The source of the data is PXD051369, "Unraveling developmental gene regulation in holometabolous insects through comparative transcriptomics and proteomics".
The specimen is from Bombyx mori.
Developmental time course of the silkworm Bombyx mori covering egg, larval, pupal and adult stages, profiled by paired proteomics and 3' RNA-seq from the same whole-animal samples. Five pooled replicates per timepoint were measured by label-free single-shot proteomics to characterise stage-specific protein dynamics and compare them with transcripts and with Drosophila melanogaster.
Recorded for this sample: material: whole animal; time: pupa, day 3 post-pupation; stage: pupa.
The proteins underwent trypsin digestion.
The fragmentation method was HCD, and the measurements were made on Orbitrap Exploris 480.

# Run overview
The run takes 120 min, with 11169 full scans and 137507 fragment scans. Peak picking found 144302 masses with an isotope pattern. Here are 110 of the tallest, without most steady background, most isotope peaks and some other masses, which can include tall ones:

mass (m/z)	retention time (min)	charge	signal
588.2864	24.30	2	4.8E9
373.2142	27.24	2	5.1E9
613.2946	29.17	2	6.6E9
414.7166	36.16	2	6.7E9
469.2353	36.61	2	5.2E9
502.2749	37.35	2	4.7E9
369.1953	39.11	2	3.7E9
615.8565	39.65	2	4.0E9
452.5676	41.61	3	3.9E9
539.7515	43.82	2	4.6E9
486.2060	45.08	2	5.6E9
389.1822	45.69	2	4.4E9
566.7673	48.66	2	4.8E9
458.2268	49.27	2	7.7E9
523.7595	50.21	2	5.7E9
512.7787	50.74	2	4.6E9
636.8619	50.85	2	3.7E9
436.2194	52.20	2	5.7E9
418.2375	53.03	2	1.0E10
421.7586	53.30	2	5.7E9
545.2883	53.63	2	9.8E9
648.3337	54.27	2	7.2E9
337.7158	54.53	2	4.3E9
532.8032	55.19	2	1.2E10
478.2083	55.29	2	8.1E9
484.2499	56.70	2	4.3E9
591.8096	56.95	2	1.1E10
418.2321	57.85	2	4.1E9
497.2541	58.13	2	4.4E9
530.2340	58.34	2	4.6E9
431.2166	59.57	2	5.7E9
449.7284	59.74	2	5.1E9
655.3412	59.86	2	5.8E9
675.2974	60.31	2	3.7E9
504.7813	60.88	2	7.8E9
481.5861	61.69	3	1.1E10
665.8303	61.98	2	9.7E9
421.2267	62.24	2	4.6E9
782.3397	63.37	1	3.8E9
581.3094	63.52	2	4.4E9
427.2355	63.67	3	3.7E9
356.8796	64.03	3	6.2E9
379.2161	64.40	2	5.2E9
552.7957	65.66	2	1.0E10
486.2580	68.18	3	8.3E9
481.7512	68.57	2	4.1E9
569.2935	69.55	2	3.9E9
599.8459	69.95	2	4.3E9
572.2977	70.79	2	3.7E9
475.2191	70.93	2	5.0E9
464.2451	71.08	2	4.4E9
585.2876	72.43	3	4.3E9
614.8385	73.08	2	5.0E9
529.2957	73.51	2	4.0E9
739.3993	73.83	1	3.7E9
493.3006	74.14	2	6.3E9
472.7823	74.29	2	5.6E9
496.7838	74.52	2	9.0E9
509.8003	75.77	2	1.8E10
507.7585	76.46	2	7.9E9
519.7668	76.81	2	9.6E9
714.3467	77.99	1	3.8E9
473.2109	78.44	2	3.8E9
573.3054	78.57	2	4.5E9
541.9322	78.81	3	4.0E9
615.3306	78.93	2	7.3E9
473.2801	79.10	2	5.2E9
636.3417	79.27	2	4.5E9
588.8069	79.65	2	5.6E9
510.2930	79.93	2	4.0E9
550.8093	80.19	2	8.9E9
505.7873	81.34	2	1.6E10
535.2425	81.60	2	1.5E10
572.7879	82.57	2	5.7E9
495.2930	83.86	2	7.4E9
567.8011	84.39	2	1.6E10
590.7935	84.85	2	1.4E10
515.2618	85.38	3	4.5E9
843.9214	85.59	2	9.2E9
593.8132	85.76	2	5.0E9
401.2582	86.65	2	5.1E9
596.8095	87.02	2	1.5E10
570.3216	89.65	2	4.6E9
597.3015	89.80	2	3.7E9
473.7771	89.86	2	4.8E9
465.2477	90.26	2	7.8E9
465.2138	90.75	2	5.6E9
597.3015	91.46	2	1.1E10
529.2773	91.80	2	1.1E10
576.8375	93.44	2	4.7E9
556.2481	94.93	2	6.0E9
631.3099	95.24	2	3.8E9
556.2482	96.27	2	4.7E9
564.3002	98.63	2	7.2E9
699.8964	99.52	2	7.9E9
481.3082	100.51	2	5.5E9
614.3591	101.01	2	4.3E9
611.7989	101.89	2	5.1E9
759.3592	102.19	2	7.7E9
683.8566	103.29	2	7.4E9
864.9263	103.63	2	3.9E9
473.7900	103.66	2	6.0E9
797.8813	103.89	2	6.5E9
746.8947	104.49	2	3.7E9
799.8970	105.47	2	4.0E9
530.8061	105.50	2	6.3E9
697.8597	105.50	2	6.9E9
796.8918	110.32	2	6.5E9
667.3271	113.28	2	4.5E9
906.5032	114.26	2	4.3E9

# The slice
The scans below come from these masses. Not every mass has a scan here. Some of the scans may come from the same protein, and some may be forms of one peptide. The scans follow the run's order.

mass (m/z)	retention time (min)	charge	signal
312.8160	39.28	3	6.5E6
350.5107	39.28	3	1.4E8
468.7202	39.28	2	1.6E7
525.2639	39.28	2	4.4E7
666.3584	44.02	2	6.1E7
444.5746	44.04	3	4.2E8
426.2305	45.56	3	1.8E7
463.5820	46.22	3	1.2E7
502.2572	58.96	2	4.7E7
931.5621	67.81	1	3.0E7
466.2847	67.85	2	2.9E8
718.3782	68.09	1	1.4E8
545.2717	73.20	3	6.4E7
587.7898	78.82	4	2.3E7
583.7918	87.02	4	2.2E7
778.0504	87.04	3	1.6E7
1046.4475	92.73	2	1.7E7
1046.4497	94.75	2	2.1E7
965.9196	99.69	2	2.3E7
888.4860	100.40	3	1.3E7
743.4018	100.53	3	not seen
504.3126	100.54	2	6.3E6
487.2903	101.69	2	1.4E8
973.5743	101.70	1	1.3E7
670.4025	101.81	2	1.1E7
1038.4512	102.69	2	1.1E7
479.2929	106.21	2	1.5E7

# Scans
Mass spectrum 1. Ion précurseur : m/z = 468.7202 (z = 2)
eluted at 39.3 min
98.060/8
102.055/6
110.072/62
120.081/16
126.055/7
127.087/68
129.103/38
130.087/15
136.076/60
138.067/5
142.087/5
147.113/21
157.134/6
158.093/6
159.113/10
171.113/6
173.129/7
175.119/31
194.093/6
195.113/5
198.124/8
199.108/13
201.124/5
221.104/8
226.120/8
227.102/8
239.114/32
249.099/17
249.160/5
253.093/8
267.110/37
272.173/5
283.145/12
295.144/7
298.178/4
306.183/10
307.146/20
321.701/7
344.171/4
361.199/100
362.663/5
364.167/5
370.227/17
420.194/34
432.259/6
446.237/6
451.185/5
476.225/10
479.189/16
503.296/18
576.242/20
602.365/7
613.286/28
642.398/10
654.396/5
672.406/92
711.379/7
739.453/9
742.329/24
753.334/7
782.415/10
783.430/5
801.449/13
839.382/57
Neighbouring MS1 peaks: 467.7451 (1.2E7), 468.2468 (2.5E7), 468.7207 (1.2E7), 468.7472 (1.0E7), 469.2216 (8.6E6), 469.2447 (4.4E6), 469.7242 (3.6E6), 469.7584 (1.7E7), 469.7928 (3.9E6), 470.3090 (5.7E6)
Proposed sequence: PPEHDWR [99%]
From: Counting factor associated protein D (A0A8R2HQW9)
Assignments: 175.12 (y1), 361.20 (y2), 476.23 (y3), 613.29 (y4), 307.15 (y4(2+)), 742.33 (y5), 839.38 (y6), 420.19 (y6(2+)), 195.11 (b2), 576.24 (b5), 158.09 (y1-NH3), 344.17 (y2-NH3), 362.66 (y5-H2O(2+)), 479.19 (internal PEHD), 102.06 (E immonium), 110.07 (H immonium)

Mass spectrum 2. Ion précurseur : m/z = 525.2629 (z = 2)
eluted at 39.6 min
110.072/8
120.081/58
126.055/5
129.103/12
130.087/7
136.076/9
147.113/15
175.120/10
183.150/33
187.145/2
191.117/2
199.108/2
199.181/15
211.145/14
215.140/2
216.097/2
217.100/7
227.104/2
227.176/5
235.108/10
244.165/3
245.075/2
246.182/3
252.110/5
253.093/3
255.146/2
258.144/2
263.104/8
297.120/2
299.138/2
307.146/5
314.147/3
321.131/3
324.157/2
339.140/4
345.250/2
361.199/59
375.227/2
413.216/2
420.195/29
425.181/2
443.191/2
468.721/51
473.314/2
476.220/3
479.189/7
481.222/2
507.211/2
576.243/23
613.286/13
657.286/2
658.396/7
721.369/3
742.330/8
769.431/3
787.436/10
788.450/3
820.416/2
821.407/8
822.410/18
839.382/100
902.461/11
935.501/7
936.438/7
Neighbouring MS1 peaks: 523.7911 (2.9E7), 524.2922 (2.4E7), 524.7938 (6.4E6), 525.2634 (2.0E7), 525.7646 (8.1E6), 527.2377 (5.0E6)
Compared with scan 1, the neutral mass is about 113.09 Da heavier. The two peak together, so the shorter may have broken off the longer in the ion source. The peaks in common include that scan's y1, y2, y4, y4(2+), y5, y6 and y6(2+).
Proposed sequence: LPPEHDWR [99%]
From: Counting factor associated protein D (A0A8R2HQW9)
Assignments: 175.12 (y1), 361.20 (y2), 613.29 (y4), 307.15 (y4(2+)), 742.33 (y5), 839.38 (y6), 420.20 (y6(2+)), 936.44 (y7), 468.72 (y7(2+)), 211.15 (b2), 183.15 (a2), 199.11 (internal PE-CO), 227.10 (internal PE), 253.09 (internal HD), 324.16 (internal PPE), 479.19 (internal PEHD), 576.24 (internal PPEHD), 110.07 (H immonium)

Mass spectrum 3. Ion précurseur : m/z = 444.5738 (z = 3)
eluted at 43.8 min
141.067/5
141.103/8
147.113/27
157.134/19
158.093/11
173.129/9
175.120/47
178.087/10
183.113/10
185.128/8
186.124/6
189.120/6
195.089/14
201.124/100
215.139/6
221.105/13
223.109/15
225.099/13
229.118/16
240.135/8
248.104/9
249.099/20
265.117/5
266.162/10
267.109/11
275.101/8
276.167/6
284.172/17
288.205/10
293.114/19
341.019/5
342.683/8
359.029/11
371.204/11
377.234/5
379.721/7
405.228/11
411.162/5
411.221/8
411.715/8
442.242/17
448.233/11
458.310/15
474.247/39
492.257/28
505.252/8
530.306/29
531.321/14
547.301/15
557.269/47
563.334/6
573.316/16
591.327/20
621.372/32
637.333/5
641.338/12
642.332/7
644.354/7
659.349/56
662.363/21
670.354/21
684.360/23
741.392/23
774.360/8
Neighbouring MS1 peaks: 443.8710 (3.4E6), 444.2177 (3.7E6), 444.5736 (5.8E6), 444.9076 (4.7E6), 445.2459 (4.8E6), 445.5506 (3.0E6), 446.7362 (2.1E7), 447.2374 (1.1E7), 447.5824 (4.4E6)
Proposed sequence: HGPISVAIDASHK [99%]
From: Counting factor associated protein D (A0A8R2HQW9)
Assignments: 147.11 (y1), 284.17 (y2), 371.20 (y3), 442.24 (y4), 557.27 (y5), 670.35 (y6), 741.39 (y7), 195.09 (b2), 405.23 (b4), 492.26 (b5), 591.33 (b6), 662.36 (b7), 266.16 (y2-H2O), 474.25 (b5-H2O), 573.32 (b6-H2O), 644.35 (b7-H2O), 563.33 (a6), 411.16 (internal DASH)

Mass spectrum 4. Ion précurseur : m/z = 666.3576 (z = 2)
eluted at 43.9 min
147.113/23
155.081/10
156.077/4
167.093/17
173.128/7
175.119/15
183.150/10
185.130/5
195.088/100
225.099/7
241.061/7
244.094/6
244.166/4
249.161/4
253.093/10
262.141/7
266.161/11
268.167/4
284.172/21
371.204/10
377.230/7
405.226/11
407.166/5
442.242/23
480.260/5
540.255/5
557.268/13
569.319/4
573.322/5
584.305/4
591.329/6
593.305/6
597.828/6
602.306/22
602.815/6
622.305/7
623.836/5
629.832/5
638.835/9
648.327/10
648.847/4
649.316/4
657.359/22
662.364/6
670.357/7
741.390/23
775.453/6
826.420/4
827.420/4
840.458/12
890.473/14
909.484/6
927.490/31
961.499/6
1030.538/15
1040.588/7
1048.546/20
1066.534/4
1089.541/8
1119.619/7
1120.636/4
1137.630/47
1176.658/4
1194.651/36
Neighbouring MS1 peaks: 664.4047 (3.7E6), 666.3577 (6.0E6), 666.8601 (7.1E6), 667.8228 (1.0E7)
The same neutral mass as scan 3, at another charge and at about the same time. Recurring here: that scan's b7, y1, y2, y3, y4, y5, y6 and y7.
Proposed sequence: HGPISVAIDASHK [99%]
From: Counting factor associated protein D (A0A8R2HQW9)
Assignments: 147.11 (y1), 284.17 (y2), 371.20 (y3), 442.24 (y4), 557.27 (y5), 670.36 (y6), 741.39 (y7), 840.46 (y8), 927.49 (y9), 1040.59 (y10), 1137.63 (y11), 569.32 (y11(2+)), 1194.65 (y12), 597.83 (y12(2+)), 195.09 (b2), 405.23 (b4), 591.33 (b6), 662.36 (b7), 775.45 (b8), 890.47 (b9), 1048.55 (b11), 593.31 (b12(2+)), 266.16 (y2-H2O), 909.48 (y9-H2O), 1119.62 (y11-H2O), 573.32 (b6-H2O), 1030.54 (b11-H2O), 584.31 (b12-H2O(2+)), 167.09 (a2), 377.23 (a4), 657.36 (precursor-H2O(2+)), 155.08 (internal GP), 185.13 (internal AI), 225.10 (internal SH), 268.17 (internal GPI)

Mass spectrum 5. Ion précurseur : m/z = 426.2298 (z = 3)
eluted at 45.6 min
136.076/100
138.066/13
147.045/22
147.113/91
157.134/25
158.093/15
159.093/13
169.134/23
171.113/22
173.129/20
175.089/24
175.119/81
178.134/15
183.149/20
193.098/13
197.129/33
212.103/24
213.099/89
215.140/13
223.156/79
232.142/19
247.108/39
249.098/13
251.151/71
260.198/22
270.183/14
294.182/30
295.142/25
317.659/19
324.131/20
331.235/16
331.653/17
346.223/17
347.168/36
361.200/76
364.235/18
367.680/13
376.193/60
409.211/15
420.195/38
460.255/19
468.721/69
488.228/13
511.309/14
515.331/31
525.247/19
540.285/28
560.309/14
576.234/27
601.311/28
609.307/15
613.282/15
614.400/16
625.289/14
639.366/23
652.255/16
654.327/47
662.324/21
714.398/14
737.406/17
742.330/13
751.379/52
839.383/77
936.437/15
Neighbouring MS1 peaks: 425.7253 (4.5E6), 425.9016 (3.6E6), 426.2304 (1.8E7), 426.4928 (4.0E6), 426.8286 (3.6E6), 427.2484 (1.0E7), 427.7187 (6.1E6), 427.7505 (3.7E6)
Against scan 2, the neutral mass is about 227.16 Da heavier. Shared peaks include scan 2's y1, y2, y4, y5, y6, y6(2+), y7 and y7(2+).
Proposed sequence: VKLPPEHDWR [99%]
From: Counting factor associated protein D (A0A8R2HQW9)
Assignments: 175.12 (y1), 361.20 (y2), 613.28 (y4), 742.33 (y5), 839.38 (y6), 420.20 (y6(2+)), 936.44 (y7), 468.72 (y7(2+)), 158.09 (y1-NH3), 159.09 (W immonium)

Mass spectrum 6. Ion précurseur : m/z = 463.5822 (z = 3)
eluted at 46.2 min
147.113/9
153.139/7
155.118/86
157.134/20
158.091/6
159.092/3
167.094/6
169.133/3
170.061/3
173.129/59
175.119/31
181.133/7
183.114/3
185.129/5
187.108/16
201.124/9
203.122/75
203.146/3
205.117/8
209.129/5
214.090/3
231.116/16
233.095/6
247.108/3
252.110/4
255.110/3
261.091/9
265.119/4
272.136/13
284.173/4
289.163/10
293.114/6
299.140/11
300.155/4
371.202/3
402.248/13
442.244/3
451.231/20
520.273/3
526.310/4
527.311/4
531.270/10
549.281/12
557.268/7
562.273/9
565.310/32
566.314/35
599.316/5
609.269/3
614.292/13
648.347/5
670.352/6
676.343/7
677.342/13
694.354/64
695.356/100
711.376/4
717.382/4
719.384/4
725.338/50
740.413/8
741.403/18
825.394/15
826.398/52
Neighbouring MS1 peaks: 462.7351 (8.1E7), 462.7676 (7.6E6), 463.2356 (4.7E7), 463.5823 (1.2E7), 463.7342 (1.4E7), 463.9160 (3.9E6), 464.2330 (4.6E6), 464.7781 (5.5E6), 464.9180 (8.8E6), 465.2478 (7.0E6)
Proposed sequence: H(cam)GPISVAIDASHK [30%]; else (cam)-HGPISVAIDASHK [5%]
Same sequence; the site is what is uncertain.
From: Counting factor associated protein D (A0A8R2HQW9), if the peptide is right
Assignments (top candidate): 147.11 (y1), 284.17 (y2), 371.20 (y3), 442.24 (y4), 557.27 (y5), 670.35 (y6), 252.11 (b2), 549.28 (b5), 648.35 (b6), 719.38 (b7), 531.27 (b5-H2O), 167.09 (a1)

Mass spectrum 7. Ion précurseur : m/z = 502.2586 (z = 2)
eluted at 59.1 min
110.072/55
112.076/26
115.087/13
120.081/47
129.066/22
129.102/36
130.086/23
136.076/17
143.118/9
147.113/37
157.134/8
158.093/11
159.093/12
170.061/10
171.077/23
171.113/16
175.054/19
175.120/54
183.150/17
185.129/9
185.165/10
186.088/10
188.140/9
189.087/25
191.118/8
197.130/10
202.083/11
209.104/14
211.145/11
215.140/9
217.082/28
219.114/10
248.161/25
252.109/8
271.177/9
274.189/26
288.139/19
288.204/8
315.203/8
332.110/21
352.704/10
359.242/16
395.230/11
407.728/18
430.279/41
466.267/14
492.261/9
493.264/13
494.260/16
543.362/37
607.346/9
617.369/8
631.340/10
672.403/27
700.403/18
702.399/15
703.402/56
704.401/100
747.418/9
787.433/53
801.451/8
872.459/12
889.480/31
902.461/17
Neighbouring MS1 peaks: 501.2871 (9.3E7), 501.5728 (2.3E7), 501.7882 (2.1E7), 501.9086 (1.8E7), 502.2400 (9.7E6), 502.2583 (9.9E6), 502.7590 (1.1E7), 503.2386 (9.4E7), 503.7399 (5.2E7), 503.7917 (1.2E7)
Proposed sequence: TDDELAALR [99%]
From: Counting factor associated protein D (A0A8R2HQW9)
Assignments: 175.12 (y1), 288.20 (y2), 359.24 (y3), 430.28 (y4), 543.36 (y5), 672.40 (y6), 787.43 (y7), 902.46 (y8), 217.08 (b2), 332.11 (b3), 158.09 (y1-NH3), 271.18 (y2-NH3), 189.09 (a2)

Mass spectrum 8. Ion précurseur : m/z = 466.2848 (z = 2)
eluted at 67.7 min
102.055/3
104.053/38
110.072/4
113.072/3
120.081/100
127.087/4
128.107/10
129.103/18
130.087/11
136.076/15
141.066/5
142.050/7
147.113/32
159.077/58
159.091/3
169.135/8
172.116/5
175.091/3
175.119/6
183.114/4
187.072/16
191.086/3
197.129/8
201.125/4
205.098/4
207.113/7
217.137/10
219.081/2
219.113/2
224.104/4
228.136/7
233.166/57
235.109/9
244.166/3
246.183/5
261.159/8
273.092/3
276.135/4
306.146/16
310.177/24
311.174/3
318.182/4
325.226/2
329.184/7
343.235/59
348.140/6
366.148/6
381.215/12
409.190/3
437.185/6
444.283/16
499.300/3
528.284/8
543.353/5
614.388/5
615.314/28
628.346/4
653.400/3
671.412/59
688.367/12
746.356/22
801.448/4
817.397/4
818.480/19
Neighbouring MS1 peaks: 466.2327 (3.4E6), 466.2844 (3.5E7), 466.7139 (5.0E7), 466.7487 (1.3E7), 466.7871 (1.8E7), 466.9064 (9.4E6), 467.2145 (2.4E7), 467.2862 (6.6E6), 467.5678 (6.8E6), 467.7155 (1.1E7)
Proposed sequence: LFGAVTPVK [99%]
From: Counting factor associated protein D (A0A8R2HQW9)
Assignments: 147.11 (y1), 246.18 (y2), 343.24 (y3), 444.28 (y4), 543.35 (y5), 614.39 (y6), 671.41 (y7), 818.48 (y8), 261.16 (b2), 318.18 (b3), 129.10 (y1-H2O), 130.09 (y1-NH3), 325.23 (y3-H2O), 653.40 (y7-H2O), 801.45 (y8-NH3), 233.17 (a2), 169.14 (internal PV-CO), 183.11 (internal VT-H2O), 197.13 (internal PV), 201.13 (internal VT), 205.10 (internal FG), 228.14 (internal GAV), 276.14 (internal FGA), 329.18 (internal GAVT), 120.08 (F immonium)

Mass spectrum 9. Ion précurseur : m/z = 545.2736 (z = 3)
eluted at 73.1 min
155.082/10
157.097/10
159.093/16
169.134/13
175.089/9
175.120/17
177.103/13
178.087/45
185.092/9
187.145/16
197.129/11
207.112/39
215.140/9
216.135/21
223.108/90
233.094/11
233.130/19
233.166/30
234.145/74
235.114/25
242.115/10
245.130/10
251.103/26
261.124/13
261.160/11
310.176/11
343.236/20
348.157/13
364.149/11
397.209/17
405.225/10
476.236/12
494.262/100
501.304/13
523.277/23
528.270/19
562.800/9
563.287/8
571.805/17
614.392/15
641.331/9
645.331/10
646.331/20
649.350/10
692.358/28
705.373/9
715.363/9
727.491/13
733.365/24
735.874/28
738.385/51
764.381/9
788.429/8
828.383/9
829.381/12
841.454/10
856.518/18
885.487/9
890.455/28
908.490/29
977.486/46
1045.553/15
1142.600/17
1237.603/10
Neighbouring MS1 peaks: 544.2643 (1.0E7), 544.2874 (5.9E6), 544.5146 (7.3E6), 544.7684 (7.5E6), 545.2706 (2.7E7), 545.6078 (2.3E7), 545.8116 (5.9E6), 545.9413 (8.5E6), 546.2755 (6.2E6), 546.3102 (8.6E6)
Proposed sequence: YSGPSPHGLPFPYSK [99%]
From: Counting factor associated protein D (A0A8R2HQW9)
Assignments: 234.15 (y2), 397.21 (y3), 494.26 (y4), 641.33 (y5), 738.39 (y6), 908.49 (y8), 1045.55 (y9), 523.28 (y9(2+)), 1142.60 (y10), 571.81 (y10(2+)), 692.36 (y13(2+)), 735.87 (y14(2+)), 251.10 (b2), 1237.60 (b12), 216.14 (y2-H2O), 562.80 (y10-H2O(2+)), 563.29 (y10-NH3(2+)), 233.09 (b2-H2O), 223.11 (a2), 155.08 (internal GP), 157.10 (internal PS-CO), 185.09 (internal PS), 233.13 (internal PY-CO), 242.12 (internal SGP), 245.13 (internal PF), 261.12 (internal PY), 348.16 (internal PYS), 405.23 (internal PHGL), 649.35 (internal PHGLPF)

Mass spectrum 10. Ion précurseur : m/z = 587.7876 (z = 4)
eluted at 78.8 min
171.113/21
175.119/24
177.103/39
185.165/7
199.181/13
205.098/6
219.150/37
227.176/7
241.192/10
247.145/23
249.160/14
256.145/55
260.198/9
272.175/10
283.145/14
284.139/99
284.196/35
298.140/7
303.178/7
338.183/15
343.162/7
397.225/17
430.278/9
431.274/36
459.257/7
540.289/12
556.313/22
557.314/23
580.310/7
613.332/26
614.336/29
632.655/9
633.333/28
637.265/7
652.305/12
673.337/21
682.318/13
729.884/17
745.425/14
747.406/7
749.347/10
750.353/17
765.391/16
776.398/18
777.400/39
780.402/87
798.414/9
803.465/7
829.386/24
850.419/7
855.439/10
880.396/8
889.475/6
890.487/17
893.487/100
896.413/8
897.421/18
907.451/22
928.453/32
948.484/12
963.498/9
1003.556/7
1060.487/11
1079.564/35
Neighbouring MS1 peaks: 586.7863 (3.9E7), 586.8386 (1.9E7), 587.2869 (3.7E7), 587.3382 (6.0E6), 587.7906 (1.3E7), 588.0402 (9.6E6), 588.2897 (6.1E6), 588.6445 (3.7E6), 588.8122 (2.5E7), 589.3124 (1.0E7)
Proposed sequence: GFTM(ox)SVNHLADRTDDELAALR [90%]
From: Counting factor associated protein D (A0A8R2HQW9)
Assignments: 175.12 (y1), 430.28 (y4), 580.31 (y10(2+)), 673.34 (y12(2+)), 729.88 (y13(2+)), 798.41 (y14(2+)), 855.44 (y15(2+)), 948.48 (y17(2+)), 632.66 (y17(3+)), 205.10 (b2), 177.10 (a2)

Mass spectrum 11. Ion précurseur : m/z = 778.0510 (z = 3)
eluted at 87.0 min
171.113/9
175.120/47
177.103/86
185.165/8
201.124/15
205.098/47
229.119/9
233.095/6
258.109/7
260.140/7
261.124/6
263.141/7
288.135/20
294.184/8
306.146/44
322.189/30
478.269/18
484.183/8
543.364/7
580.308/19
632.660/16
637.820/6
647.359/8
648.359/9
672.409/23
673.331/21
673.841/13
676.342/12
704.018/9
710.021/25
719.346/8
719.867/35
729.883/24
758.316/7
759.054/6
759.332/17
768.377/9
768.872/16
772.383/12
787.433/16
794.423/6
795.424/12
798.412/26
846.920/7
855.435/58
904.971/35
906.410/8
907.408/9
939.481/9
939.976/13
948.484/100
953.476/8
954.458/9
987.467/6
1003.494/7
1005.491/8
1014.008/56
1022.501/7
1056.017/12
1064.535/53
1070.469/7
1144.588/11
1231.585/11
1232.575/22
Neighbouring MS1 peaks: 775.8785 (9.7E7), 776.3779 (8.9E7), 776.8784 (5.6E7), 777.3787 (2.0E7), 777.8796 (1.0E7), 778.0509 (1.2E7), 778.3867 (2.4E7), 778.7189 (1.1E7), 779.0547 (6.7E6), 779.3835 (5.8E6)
Relative to scan 10, the neutral mass is about 15.99 Da lighter. Recurring here: scan 10's b2, y1, y10(2+), y13(2+), y14(2+), y15(2+) and y17(2+).
Proposed sequence: GFTMSVNHLADRTDDELAALR [99%]
From: Counting factor associated protein D (A0A8R2HQW9)
Assignments: 175.12 (y1), 543.36 (y5), 672.41 (y6), 787.43 (y7), 580.31 (y10(2+)), 637.82 (y11(2+)), 729.88 (y13(2+)), 798.41 (y14(2+)), 855.44 (y15(2+)), 904.97 (y16(2+)), 948.48 (y17(2+)), 1014.01 (y18(2+)), 676.34 (y18(3+)), 1064.54 (y19(2+)), 710.02 (y19(3+)), 205.10 (b2), 306.15 (b3), 987.47 (b9), 846.92 (y15-NH3(2+)), 939.48 (y17-H2O(2+)), 939.98 (y17-NH3(2+)), 1005.49 (y18-NH3(2+)), 1056.02 (y19-NH3(2+)), 288.14 (b3-H2O), 177.10 (a2), 772.38 (precursor-NH3(3+)), 233.10 (internal TM), 322.19 (internal HLA)

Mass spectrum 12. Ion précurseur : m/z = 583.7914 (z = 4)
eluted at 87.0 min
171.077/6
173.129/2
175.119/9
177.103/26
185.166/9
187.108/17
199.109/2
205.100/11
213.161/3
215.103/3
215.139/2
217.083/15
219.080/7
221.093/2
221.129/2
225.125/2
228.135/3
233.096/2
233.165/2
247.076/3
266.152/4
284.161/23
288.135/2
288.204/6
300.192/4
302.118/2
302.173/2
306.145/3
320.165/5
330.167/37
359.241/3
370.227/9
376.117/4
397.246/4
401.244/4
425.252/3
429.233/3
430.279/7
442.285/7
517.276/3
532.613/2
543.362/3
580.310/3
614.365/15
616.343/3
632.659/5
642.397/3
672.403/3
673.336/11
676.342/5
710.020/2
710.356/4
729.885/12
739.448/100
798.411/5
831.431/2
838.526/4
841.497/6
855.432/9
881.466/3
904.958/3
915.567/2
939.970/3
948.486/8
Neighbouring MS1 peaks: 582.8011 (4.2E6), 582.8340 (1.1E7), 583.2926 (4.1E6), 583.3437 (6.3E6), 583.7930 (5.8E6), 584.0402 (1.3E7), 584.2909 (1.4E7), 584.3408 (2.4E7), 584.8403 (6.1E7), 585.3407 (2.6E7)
The same neutral mass as scan 11, at another charge and at about the same time. Recurring here: that scan's y10(2+), y13(2+), y14(2+), y15(2+), y16(2+), y17(2+), y18(3+) and y19(3+).
Proposed sequence: GFTMSVNHLADRTDDELAALR [99%]
From: Counting factor associated protein D (A0A8R2HQW9)
Assignments: 175.12 (y1), 288.20 (y2), 359.24 (y3), 430.28 (y4), 543.36 (y5), 672.40 (y6), 580.31 (y10(2+)), 673.34 (y12(2+)), 729.89 (y13(2+)), 798.41 (y14(2+)), 532.61 (y14(3+)), 855.43 (y15(2+)), 904.96 (y16(2+)), 948.49 (y17(2+)), 632.66 (y17(3+)), 676.34 (y18(3+)), 710.02 (y19(3+)), 205.10 (b2), 306.15 (b3), 939.97 (y17-NH3(2+)), 288.14 (b3-H2O), 177.10 (a2), 710.36 (y19(3+) M+1)
Probable co-eluting peptide: TDLVPTVPLGR, charge 2, m/z 584.34; its peaks: 217.08 (b2), 330.17 (b3), 429.23 (b4), 642.40 (y6), 739.45 (y7)

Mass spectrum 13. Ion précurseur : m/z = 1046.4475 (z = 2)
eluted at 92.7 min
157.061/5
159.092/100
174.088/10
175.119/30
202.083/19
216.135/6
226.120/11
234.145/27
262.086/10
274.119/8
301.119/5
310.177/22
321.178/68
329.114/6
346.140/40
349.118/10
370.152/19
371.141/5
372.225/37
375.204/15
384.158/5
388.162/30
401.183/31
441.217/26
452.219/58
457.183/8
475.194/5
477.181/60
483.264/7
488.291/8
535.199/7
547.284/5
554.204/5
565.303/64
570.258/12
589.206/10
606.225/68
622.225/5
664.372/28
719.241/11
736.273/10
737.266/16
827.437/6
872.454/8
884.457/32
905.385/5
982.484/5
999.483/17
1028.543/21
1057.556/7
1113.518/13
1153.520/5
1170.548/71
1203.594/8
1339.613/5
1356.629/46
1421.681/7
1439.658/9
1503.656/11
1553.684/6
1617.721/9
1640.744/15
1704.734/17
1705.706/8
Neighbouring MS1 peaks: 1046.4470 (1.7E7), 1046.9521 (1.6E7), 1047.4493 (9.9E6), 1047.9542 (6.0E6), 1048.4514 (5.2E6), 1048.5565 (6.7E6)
Proposed sequence: NSWSNM(ox)WGNDGYVLMSSK [99%]
From: Counting factor associated protein D (A0A8R2HQW9)
Assignments: 234.15 (y2), 321.18 (y3), 452.22 (y4), 565.30 (y5), 664.37 (y6), 827.44 (y7), 884.46 (y8), 999.48 (y9), 1113.52 (y10), 1170.55 (y11), 1356.63 (y12), 1503.66 (y13), 1617.72 (y14), 1704.73 (y15), 202.08 (b2), 388.16 (b3), 475.19 (b4), 736.27 (b6), 216.14 (y2-H2O), 1153.52 (y11-NH3), 1339.61 (y12-NH3), 1439.66 (y13-CH4SO), 1640.74 (y15-CH4SO), 370.15 (b3-H2O), 457.18 (b4-H2O), 719.24 (b6-NH3), 174.09 (a2), 262.09 (internal NM(ox)), 274.12 (internal SW), 349.12 (internal SNM(ox)), 535.20 (internal WSNM(ox)), 159.09 (W immonium)

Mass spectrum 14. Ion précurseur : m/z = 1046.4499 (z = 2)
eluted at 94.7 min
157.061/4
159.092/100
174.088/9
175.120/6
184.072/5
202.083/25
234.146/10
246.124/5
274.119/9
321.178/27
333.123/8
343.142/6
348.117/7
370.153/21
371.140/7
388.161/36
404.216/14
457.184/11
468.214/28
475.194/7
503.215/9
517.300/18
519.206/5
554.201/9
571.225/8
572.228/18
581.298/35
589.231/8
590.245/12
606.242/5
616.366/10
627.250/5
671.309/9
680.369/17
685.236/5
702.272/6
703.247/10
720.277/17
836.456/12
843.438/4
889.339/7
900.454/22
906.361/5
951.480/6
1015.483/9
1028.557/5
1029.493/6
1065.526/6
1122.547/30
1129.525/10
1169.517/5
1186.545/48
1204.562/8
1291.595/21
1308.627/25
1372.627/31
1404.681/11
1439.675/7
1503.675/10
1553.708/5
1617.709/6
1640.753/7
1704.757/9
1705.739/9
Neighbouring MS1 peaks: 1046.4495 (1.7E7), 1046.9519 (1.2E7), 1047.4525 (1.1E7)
Same precursor as scan 13, but 2 min later. A modification may sit on another residue here, which would move the fragments between the two sites. The peaks in common include that scan's b2, b3, b4, y2, y3, y13, y14 and y15.
Proposed sequence: NSWSNMWGNDGYVLM(ox)SSK [99%]
From: Counting factor associated protein D (A0A8R2HQW9)
Assignments: 234.15 (y2), 321.18 (y3), 468.21 (y4), 581.30 (y5), 680.37 (y6), 843.44 (y7), 900.45 (y8), 1015.48 (y9), 1129.53 (y10), 1186.55 (y11), 1372.63 (y12), 1503.68 (y13), 1617.71 (y14), 1704.76 (y15), 202.08 (b2), 388.16 (b3), 475.19 (b4), 720.28 (b6), 906.36 (b7), 404.22 (y4-CH4SO), 517.30 (y5-CH4SO), 616.37 (y6-CH4SO), 836.46 (y8-CH4SO), 951.48 (y9-CH4SO), 1065.53 (y10-CH4SO), 1122.55 (y11-CH4SO), 1169.52 (y11-NH3), 1308.63 (y12-CH4SO), 1439.68 (y13-CH4SO), 1553.71 (y14-CH4SO), 1640.75 (y15-CH4SO), 184.07 (b2-H2O), 370.15 (b3-H2O), 371.14 (b3-NH3), 457.18 (b4-H2O), 571.23 (b5-H2O), 702.27 (b6-H2O), 703.25 (b6-NH3), 889.34 (b7-NH3), 174.09 (a2), 246.12 (internal SW-CO), 274.12 (internal SW), 333.12 (internal SNM), 519.21 (internal WSNM), 159.09 (W immonium)

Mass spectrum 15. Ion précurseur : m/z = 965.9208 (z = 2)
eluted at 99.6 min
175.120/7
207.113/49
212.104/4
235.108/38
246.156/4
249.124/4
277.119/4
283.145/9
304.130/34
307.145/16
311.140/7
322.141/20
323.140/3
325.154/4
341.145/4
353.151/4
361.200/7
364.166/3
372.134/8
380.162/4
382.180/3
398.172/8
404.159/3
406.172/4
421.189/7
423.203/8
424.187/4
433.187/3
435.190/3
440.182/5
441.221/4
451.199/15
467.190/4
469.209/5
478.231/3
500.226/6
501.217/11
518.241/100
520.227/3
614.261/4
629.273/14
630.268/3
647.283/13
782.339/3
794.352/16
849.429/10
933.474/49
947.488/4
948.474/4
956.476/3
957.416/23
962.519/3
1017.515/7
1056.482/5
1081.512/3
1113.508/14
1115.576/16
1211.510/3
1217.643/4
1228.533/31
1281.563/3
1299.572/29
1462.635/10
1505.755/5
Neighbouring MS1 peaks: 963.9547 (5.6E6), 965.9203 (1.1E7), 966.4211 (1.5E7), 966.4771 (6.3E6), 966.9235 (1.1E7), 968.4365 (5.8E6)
Proposed sequence: SFSFYAN(deam)GVYFEPNC(cam)K [99%]
From: Counting factor associated protein D (A0A8R2HQW9)
Assignments: 307.15 (y2), 421.19 (y3), 518.24 (y4), 647.28 (y5), 794.35 (y6), 957.42 (y7), 1056.48 (y8), 1113.51 (y9), 1228.53 (y10), 1299.57 (y11), 1462.64 (y12), 235.11 (b2), 322.14 (b3), 469.21 (b4), 404.16 (y3-NH3), 501.22 (y4-NH3), 629.27 (y5-H2O), 1211.51 (y10-NH3), 1281.56 (y11-H2O), 304.13 (b3-H2O), 451.20 (b4-H2O), 614.26 (b5-H2O), 207.11 (a2), 212.10 (internal PN), 249.12 (internal FE-CO), 277.12 (internal FE), 283.15 (internal FY-CO), 311.14 (internal FY), 341.15 (internal EPN), 364.17 (internal FSF-H2O), 372.13 (internal PNC(cam)), 380.16 (internal SFY-H2O), 382.18 (internal FSF), 398.17 (internal SFY), 435.19 (internal N(deam)GVY), 440.18 (internal YFE)

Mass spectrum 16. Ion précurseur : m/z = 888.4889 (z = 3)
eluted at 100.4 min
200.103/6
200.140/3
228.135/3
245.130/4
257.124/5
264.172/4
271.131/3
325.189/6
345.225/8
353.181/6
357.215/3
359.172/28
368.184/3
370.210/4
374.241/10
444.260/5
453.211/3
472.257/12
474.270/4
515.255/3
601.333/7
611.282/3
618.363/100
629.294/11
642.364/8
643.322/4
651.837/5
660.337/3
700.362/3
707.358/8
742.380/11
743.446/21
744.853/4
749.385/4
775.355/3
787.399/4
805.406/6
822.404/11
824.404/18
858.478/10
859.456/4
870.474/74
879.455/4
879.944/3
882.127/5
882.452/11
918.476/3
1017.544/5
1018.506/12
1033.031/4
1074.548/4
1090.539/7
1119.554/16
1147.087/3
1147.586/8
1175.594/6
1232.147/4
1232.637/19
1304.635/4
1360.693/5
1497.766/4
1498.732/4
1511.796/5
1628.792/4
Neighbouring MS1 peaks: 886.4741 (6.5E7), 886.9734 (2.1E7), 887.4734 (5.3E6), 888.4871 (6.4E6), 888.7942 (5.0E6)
Proposed sequence: no peptide assigned

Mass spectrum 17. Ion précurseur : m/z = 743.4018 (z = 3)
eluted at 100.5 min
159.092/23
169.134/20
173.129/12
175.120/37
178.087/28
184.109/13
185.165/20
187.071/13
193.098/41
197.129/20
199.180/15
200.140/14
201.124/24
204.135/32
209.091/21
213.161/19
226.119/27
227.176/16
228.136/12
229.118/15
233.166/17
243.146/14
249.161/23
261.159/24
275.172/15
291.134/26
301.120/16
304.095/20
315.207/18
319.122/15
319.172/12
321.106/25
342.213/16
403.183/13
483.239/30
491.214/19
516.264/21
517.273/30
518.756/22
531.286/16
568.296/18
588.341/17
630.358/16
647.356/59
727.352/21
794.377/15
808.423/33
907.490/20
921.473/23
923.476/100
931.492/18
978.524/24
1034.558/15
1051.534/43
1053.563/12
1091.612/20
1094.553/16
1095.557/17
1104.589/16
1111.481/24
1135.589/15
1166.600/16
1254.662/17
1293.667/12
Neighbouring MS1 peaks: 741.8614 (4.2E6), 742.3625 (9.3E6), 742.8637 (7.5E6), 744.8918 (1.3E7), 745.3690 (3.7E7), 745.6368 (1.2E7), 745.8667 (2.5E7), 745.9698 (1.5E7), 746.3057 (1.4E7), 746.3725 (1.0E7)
Proposed sequence: unassigned

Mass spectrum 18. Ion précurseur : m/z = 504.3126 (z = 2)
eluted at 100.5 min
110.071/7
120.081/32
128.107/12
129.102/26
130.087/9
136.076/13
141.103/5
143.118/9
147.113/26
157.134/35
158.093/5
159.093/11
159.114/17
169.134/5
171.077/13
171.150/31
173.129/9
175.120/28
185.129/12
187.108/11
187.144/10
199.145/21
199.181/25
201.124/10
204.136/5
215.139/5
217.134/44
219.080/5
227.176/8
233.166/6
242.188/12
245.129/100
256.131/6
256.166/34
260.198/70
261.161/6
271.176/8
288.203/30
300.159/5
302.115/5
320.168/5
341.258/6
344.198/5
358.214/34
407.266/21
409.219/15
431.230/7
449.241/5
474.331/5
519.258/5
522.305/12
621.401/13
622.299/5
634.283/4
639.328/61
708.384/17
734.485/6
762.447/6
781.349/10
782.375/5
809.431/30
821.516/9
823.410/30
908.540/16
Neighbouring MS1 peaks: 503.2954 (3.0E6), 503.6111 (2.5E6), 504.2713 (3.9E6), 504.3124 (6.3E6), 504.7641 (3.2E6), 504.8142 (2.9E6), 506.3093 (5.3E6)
Proposed sequence: VSSIFTILK [99%]
From: Unconventional myosin-IXa-like (A0A8R2R1Q2)
Assignments: 147.11 (y1), 260.20 (y2), 474.33 (y4), 621.40 (y5), 734.49 (y6), 821.52 (y7), 908.54 (y8), 187.11 (b2), 129.10 (y1-H2O), 130.09 (y1-NH3), 242.19 (y2-H2O), 256.13 (b3-H2O), 159.11 (a2), 449.24 (internal SIFT), 120.08 (F immonium)
Probable co-eluting peptide: ALDWIFSR, charge 2, m/z 504.27; its peaks: 175.12 (y1), 185.13 (b2), 409.22 (y3), 522.31 (y4), 708.38 (y5), 823.41 (y6)

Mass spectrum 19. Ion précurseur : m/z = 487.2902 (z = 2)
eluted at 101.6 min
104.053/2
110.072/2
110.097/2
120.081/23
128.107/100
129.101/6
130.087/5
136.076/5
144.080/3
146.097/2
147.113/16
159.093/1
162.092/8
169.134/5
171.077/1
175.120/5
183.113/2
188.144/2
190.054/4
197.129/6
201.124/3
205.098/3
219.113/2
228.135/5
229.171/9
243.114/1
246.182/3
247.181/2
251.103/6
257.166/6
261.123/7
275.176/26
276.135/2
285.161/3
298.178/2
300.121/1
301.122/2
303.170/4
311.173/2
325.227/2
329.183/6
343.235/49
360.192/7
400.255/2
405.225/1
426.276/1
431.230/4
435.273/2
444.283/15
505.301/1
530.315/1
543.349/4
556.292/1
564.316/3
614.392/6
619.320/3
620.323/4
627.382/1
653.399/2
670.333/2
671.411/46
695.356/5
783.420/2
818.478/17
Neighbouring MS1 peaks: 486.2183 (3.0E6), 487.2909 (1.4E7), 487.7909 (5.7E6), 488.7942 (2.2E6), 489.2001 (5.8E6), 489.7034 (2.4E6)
Compared with scan 8, the neutral mass is about 42.01 Da heavier. Recurring here: scan 8's y1, y2, y3, y4, y5, y6, y7 and y8. Moved by the same mass: scan 8's b2 to 303.17, b3 to 360.19.
Proposed sequence: (ac)-LFGAVTPVK [85%]
From: Counting factor associated protein D (A0A8R2HQW9)
Assignments: 147.11 (y1), 246.18 (y2), 343.24 (y3), 444.28 (y4), 543.35 (y5), 614.39 (y6), 671.41 (y7), 818.48 (y8), 303.17 (b2), 360.19 (b3), 431.23 (b4), 130.09 (y1-NH3), 426.28 (y4-H2O), 653.40 (y7-H2O), 285.16 (b2-H2O), 128.11 (a1), 275.18 (a2), 169.13 (internal PV-CO), 183.11 (internal VT-H2O), 197.13 (internal PV), 201.12 (internal VT), 205.10 (internal FG), 228.14 (internal GAV), 276.14 (internal FGA), 298.18 (internal VTP), 329.18 (internal GAVT), 120.08 (F immonium)

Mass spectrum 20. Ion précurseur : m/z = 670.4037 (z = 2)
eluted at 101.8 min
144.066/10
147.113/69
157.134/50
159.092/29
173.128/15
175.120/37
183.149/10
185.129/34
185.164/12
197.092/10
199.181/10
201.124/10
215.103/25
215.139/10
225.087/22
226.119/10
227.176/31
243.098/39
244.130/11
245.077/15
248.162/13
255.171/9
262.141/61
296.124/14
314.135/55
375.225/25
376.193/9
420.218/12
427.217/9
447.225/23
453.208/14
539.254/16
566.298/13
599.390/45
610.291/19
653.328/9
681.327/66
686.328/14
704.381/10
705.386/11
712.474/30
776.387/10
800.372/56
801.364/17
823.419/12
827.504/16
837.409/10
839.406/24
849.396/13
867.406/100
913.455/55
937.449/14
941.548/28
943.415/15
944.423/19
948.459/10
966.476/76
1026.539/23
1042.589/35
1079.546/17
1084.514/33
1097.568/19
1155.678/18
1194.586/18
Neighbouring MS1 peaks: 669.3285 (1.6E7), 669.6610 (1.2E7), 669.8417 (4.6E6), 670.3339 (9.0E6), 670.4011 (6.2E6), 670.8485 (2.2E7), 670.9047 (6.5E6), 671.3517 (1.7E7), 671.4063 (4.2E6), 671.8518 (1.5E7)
Proposed sequence: AILTNDLPTLIR [99%]
From: Unconventional myosin-IXa-like (A0A8R2R1Q2)
Assignments: 175.12 (y1), 599.39 (y5), 712.47 (y6), 827.50 (y7), 941.55 (y8), 1042.59 (y9), 1155.68 (y10), 185.13 (b2), 157.13 (a2)
Probable co-eluting peptide: SIDHIFDDMQVDELVTK, charge 3, m/z 668.99; its peaks: 147.11 (y1), 201.12 (b2), 248.16 (y2), 453.21 (b4), 566.30 (b5), 704.38 (y6), 943.42 (b8)

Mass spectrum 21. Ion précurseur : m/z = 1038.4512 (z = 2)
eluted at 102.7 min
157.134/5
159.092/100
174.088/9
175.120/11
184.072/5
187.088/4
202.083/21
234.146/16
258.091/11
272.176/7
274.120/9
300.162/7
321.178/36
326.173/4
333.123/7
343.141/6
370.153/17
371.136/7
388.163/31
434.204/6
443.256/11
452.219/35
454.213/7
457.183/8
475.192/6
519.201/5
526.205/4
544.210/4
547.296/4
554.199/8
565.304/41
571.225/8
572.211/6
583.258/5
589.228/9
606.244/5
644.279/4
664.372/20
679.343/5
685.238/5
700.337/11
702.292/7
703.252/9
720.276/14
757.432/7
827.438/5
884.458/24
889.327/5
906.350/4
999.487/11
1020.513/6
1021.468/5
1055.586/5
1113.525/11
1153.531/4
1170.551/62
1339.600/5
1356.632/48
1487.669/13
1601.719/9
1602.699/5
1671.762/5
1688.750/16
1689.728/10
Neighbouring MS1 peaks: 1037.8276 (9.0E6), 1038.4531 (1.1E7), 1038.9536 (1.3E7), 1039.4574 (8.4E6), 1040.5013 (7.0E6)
Compared with scan 13, the neutral mass is about 15.99 Da lighter. Recurring here: scan 13's y5, y6, y7, y8, y9, y10, y11 and y12. Shifted by that mass: scan 13's b6 to 720.28, y13 to 1487.67, y14 to 1601.72, y15 to 1688.75.
Proposed sequence: NSWSNMWGNDGYVLMSSK [99%]
From: Counting factor associated protein D (A0A8R2HQW9)
Assignments: 234.15 (y2), 321.18 (y3), 452.22 (y4), 565.30 (y5), 664.37 (y6), 827.44 (y7), 884.46 (y8), 999.49 (y9), 1113.53 (y10), 1170.55 (y11), 1356.63 (y12), 1487.67 (y13), 1601.72 (y14), 1688.75 (y15), 202.08 (b2), 388.16 (b3), 475.19 (b4), 720.28 (b6), 906.35 (b7), 434.20 (y4-H2O), 547.30 (y5-H2O), 1153.53 (y11-NH3), 1339.60 (y12-NH3), 184.07 (b2-H2O), 370.15 (b3-H2O), 371.14 (b3-NH3), 457.18 (b4-H2O), 571.23 (b5-H2O), 572.21 (b5-NH3), 703.25 (b6-NH3), 889.33 (b7-NH3), 174.09 (a2), 274.12 (internal SW), 333.12 (internal SNM), 519.20 (internal WSNM), 159.09 (W immonium)

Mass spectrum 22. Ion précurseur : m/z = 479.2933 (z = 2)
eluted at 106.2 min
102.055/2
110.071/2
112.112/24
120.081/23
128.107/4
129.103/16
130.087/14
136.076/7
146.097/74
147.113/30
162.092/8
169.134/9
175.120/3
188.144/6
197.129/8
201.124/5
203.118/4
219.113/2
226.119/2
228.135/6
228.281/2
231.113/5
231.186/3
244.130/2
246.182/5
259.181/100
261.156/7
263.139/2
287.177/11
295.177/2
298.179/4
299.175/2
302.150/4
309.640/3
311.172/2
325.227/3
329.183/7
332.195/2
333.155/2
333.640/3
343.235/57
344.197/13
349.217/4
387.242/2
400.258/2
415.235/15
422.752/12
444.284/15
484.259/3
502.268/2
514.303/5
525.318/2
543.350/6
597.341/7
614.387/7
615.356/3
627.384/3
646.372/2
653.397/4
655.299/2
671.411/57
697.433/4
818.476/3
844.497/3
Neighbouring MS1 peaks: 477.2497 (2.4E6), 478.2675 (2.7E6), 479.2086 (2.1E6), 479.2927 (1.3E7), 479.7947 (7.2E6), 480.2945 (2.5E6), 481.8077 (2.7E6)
Proposed sequence: not identified

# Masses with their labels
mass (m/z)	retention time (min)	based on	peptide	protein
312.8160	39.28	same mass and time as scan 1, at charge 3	PPEHDWR	Counting factor associated protein D (A0A8R2HQW9)
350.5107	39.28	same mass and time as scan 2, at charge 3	LPPEHDWR	Counting factor associated protein D (A0A8R2HQW9)
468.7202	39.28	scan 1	PPEHDWR	Counting factor associated protein D (A0A8R2HQW9)
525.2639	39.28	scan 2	LPPEHDWR	Counting factor associated protein D (A0A8R2HQW9)
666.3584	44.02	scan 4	HGPISVAIDASHK	Counting factor associated protein D (A0A8R2HQW9)
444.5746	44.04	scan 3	HGPISVAIDASHK	Counting factor associated protein D (A0A8R2HQW9)
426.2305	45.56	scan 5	VKLPPEHDWR	Counting factor associated protein D (A0A8R2HQW9)
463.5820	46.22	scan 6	H(cam)GPISVAIDASHK (only a guess)	Counting factor associated protein D (A0A8R2HQW9), if the peptide is right
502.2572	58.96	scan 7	TDDELAALR	Counting factor associated protein D (A0A8R2HQW9)
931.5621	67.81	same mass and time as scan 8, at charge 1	LFGAVTPVK	Counting factor associated protein D (A0A8R2HQW9)
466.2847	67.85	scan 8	LFGAVTPVK	Counting factor associated protein D (A0A8R2HQW9)
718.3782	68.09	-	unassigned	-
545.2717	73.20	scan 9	YSGPSPHGLPFPYSK	Counting factor associated protein D (A0A8R2HQW9)
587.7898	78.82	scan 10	GFTM(ox)SVNHLADRTDDELAALR	Counting factor associated protein D (A0A8R2HQW9)
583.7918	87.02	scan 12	GFTMSVNHLADRTDDELAALR	Counting factor associated protein D (A0A8R2HQW9)
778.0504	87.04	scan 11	GFTMSVNHLADRTDDELAALR	Counting factor associated protein D (A0A8R2HQW9)
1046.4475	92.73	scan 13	NSWSNM(ox)WGNDGYVLMSSK	Counting factor associated protein D (A0A8R2HQW9)
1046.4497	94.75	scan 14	NSWSNMWGNDGYVLM(ox)SSK	Counting factor associated protein D (A0A8R2HQW9)
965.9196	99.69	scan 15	SFSFYAN(deam)GVYFEPNC(cam)K	Counting factor associated protein D (A0A8R2HQW9)
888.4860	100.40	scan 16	unassigned	-
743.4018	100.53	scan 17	unassigned	-
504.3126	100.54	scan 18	VSSIFTILK	Unconventional myosin-IXa-like (A0A8R2R1Q2)
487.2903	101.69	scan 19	(ac)-LFGAVTPVK	Counting factor associated protein D (A0A8R2HQW9)
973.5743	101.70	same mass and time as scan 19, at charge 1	(ac)-LFGAVTPVK	Counting factor associated protein D (A0A8R2HQW9)
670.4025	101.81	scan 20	AILTNDLPTLIR	Unconventional myosin-IXa-like (A0A8R2R1Q2)
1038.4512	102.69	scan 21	NSWSNMWGNDGYVLMSSK	Counting factor associated protein D (A0A8R2HQW9)
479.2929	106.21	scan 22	unassigned	-

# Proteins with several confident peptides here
- Scans 1, 2, 3, 4, 5, 7, 8, 9, 10, 11, 12, 13, 14, 15, 19 and 21: 10 peptides of Counting factor associated protein D (A0A8R2HQW9). These scans cover residues 304-324, 328-342, 350-368, 482-510 and 538-555 of its 570 residues. Scan 6 may belong here too.
- Scans 18 and 20: 2 peptides of Unconventional myosin-IXa-like (A0A8R2R1Q2). These scans cover residues 1843-1851 and 1977-1988 of its 2035 residues.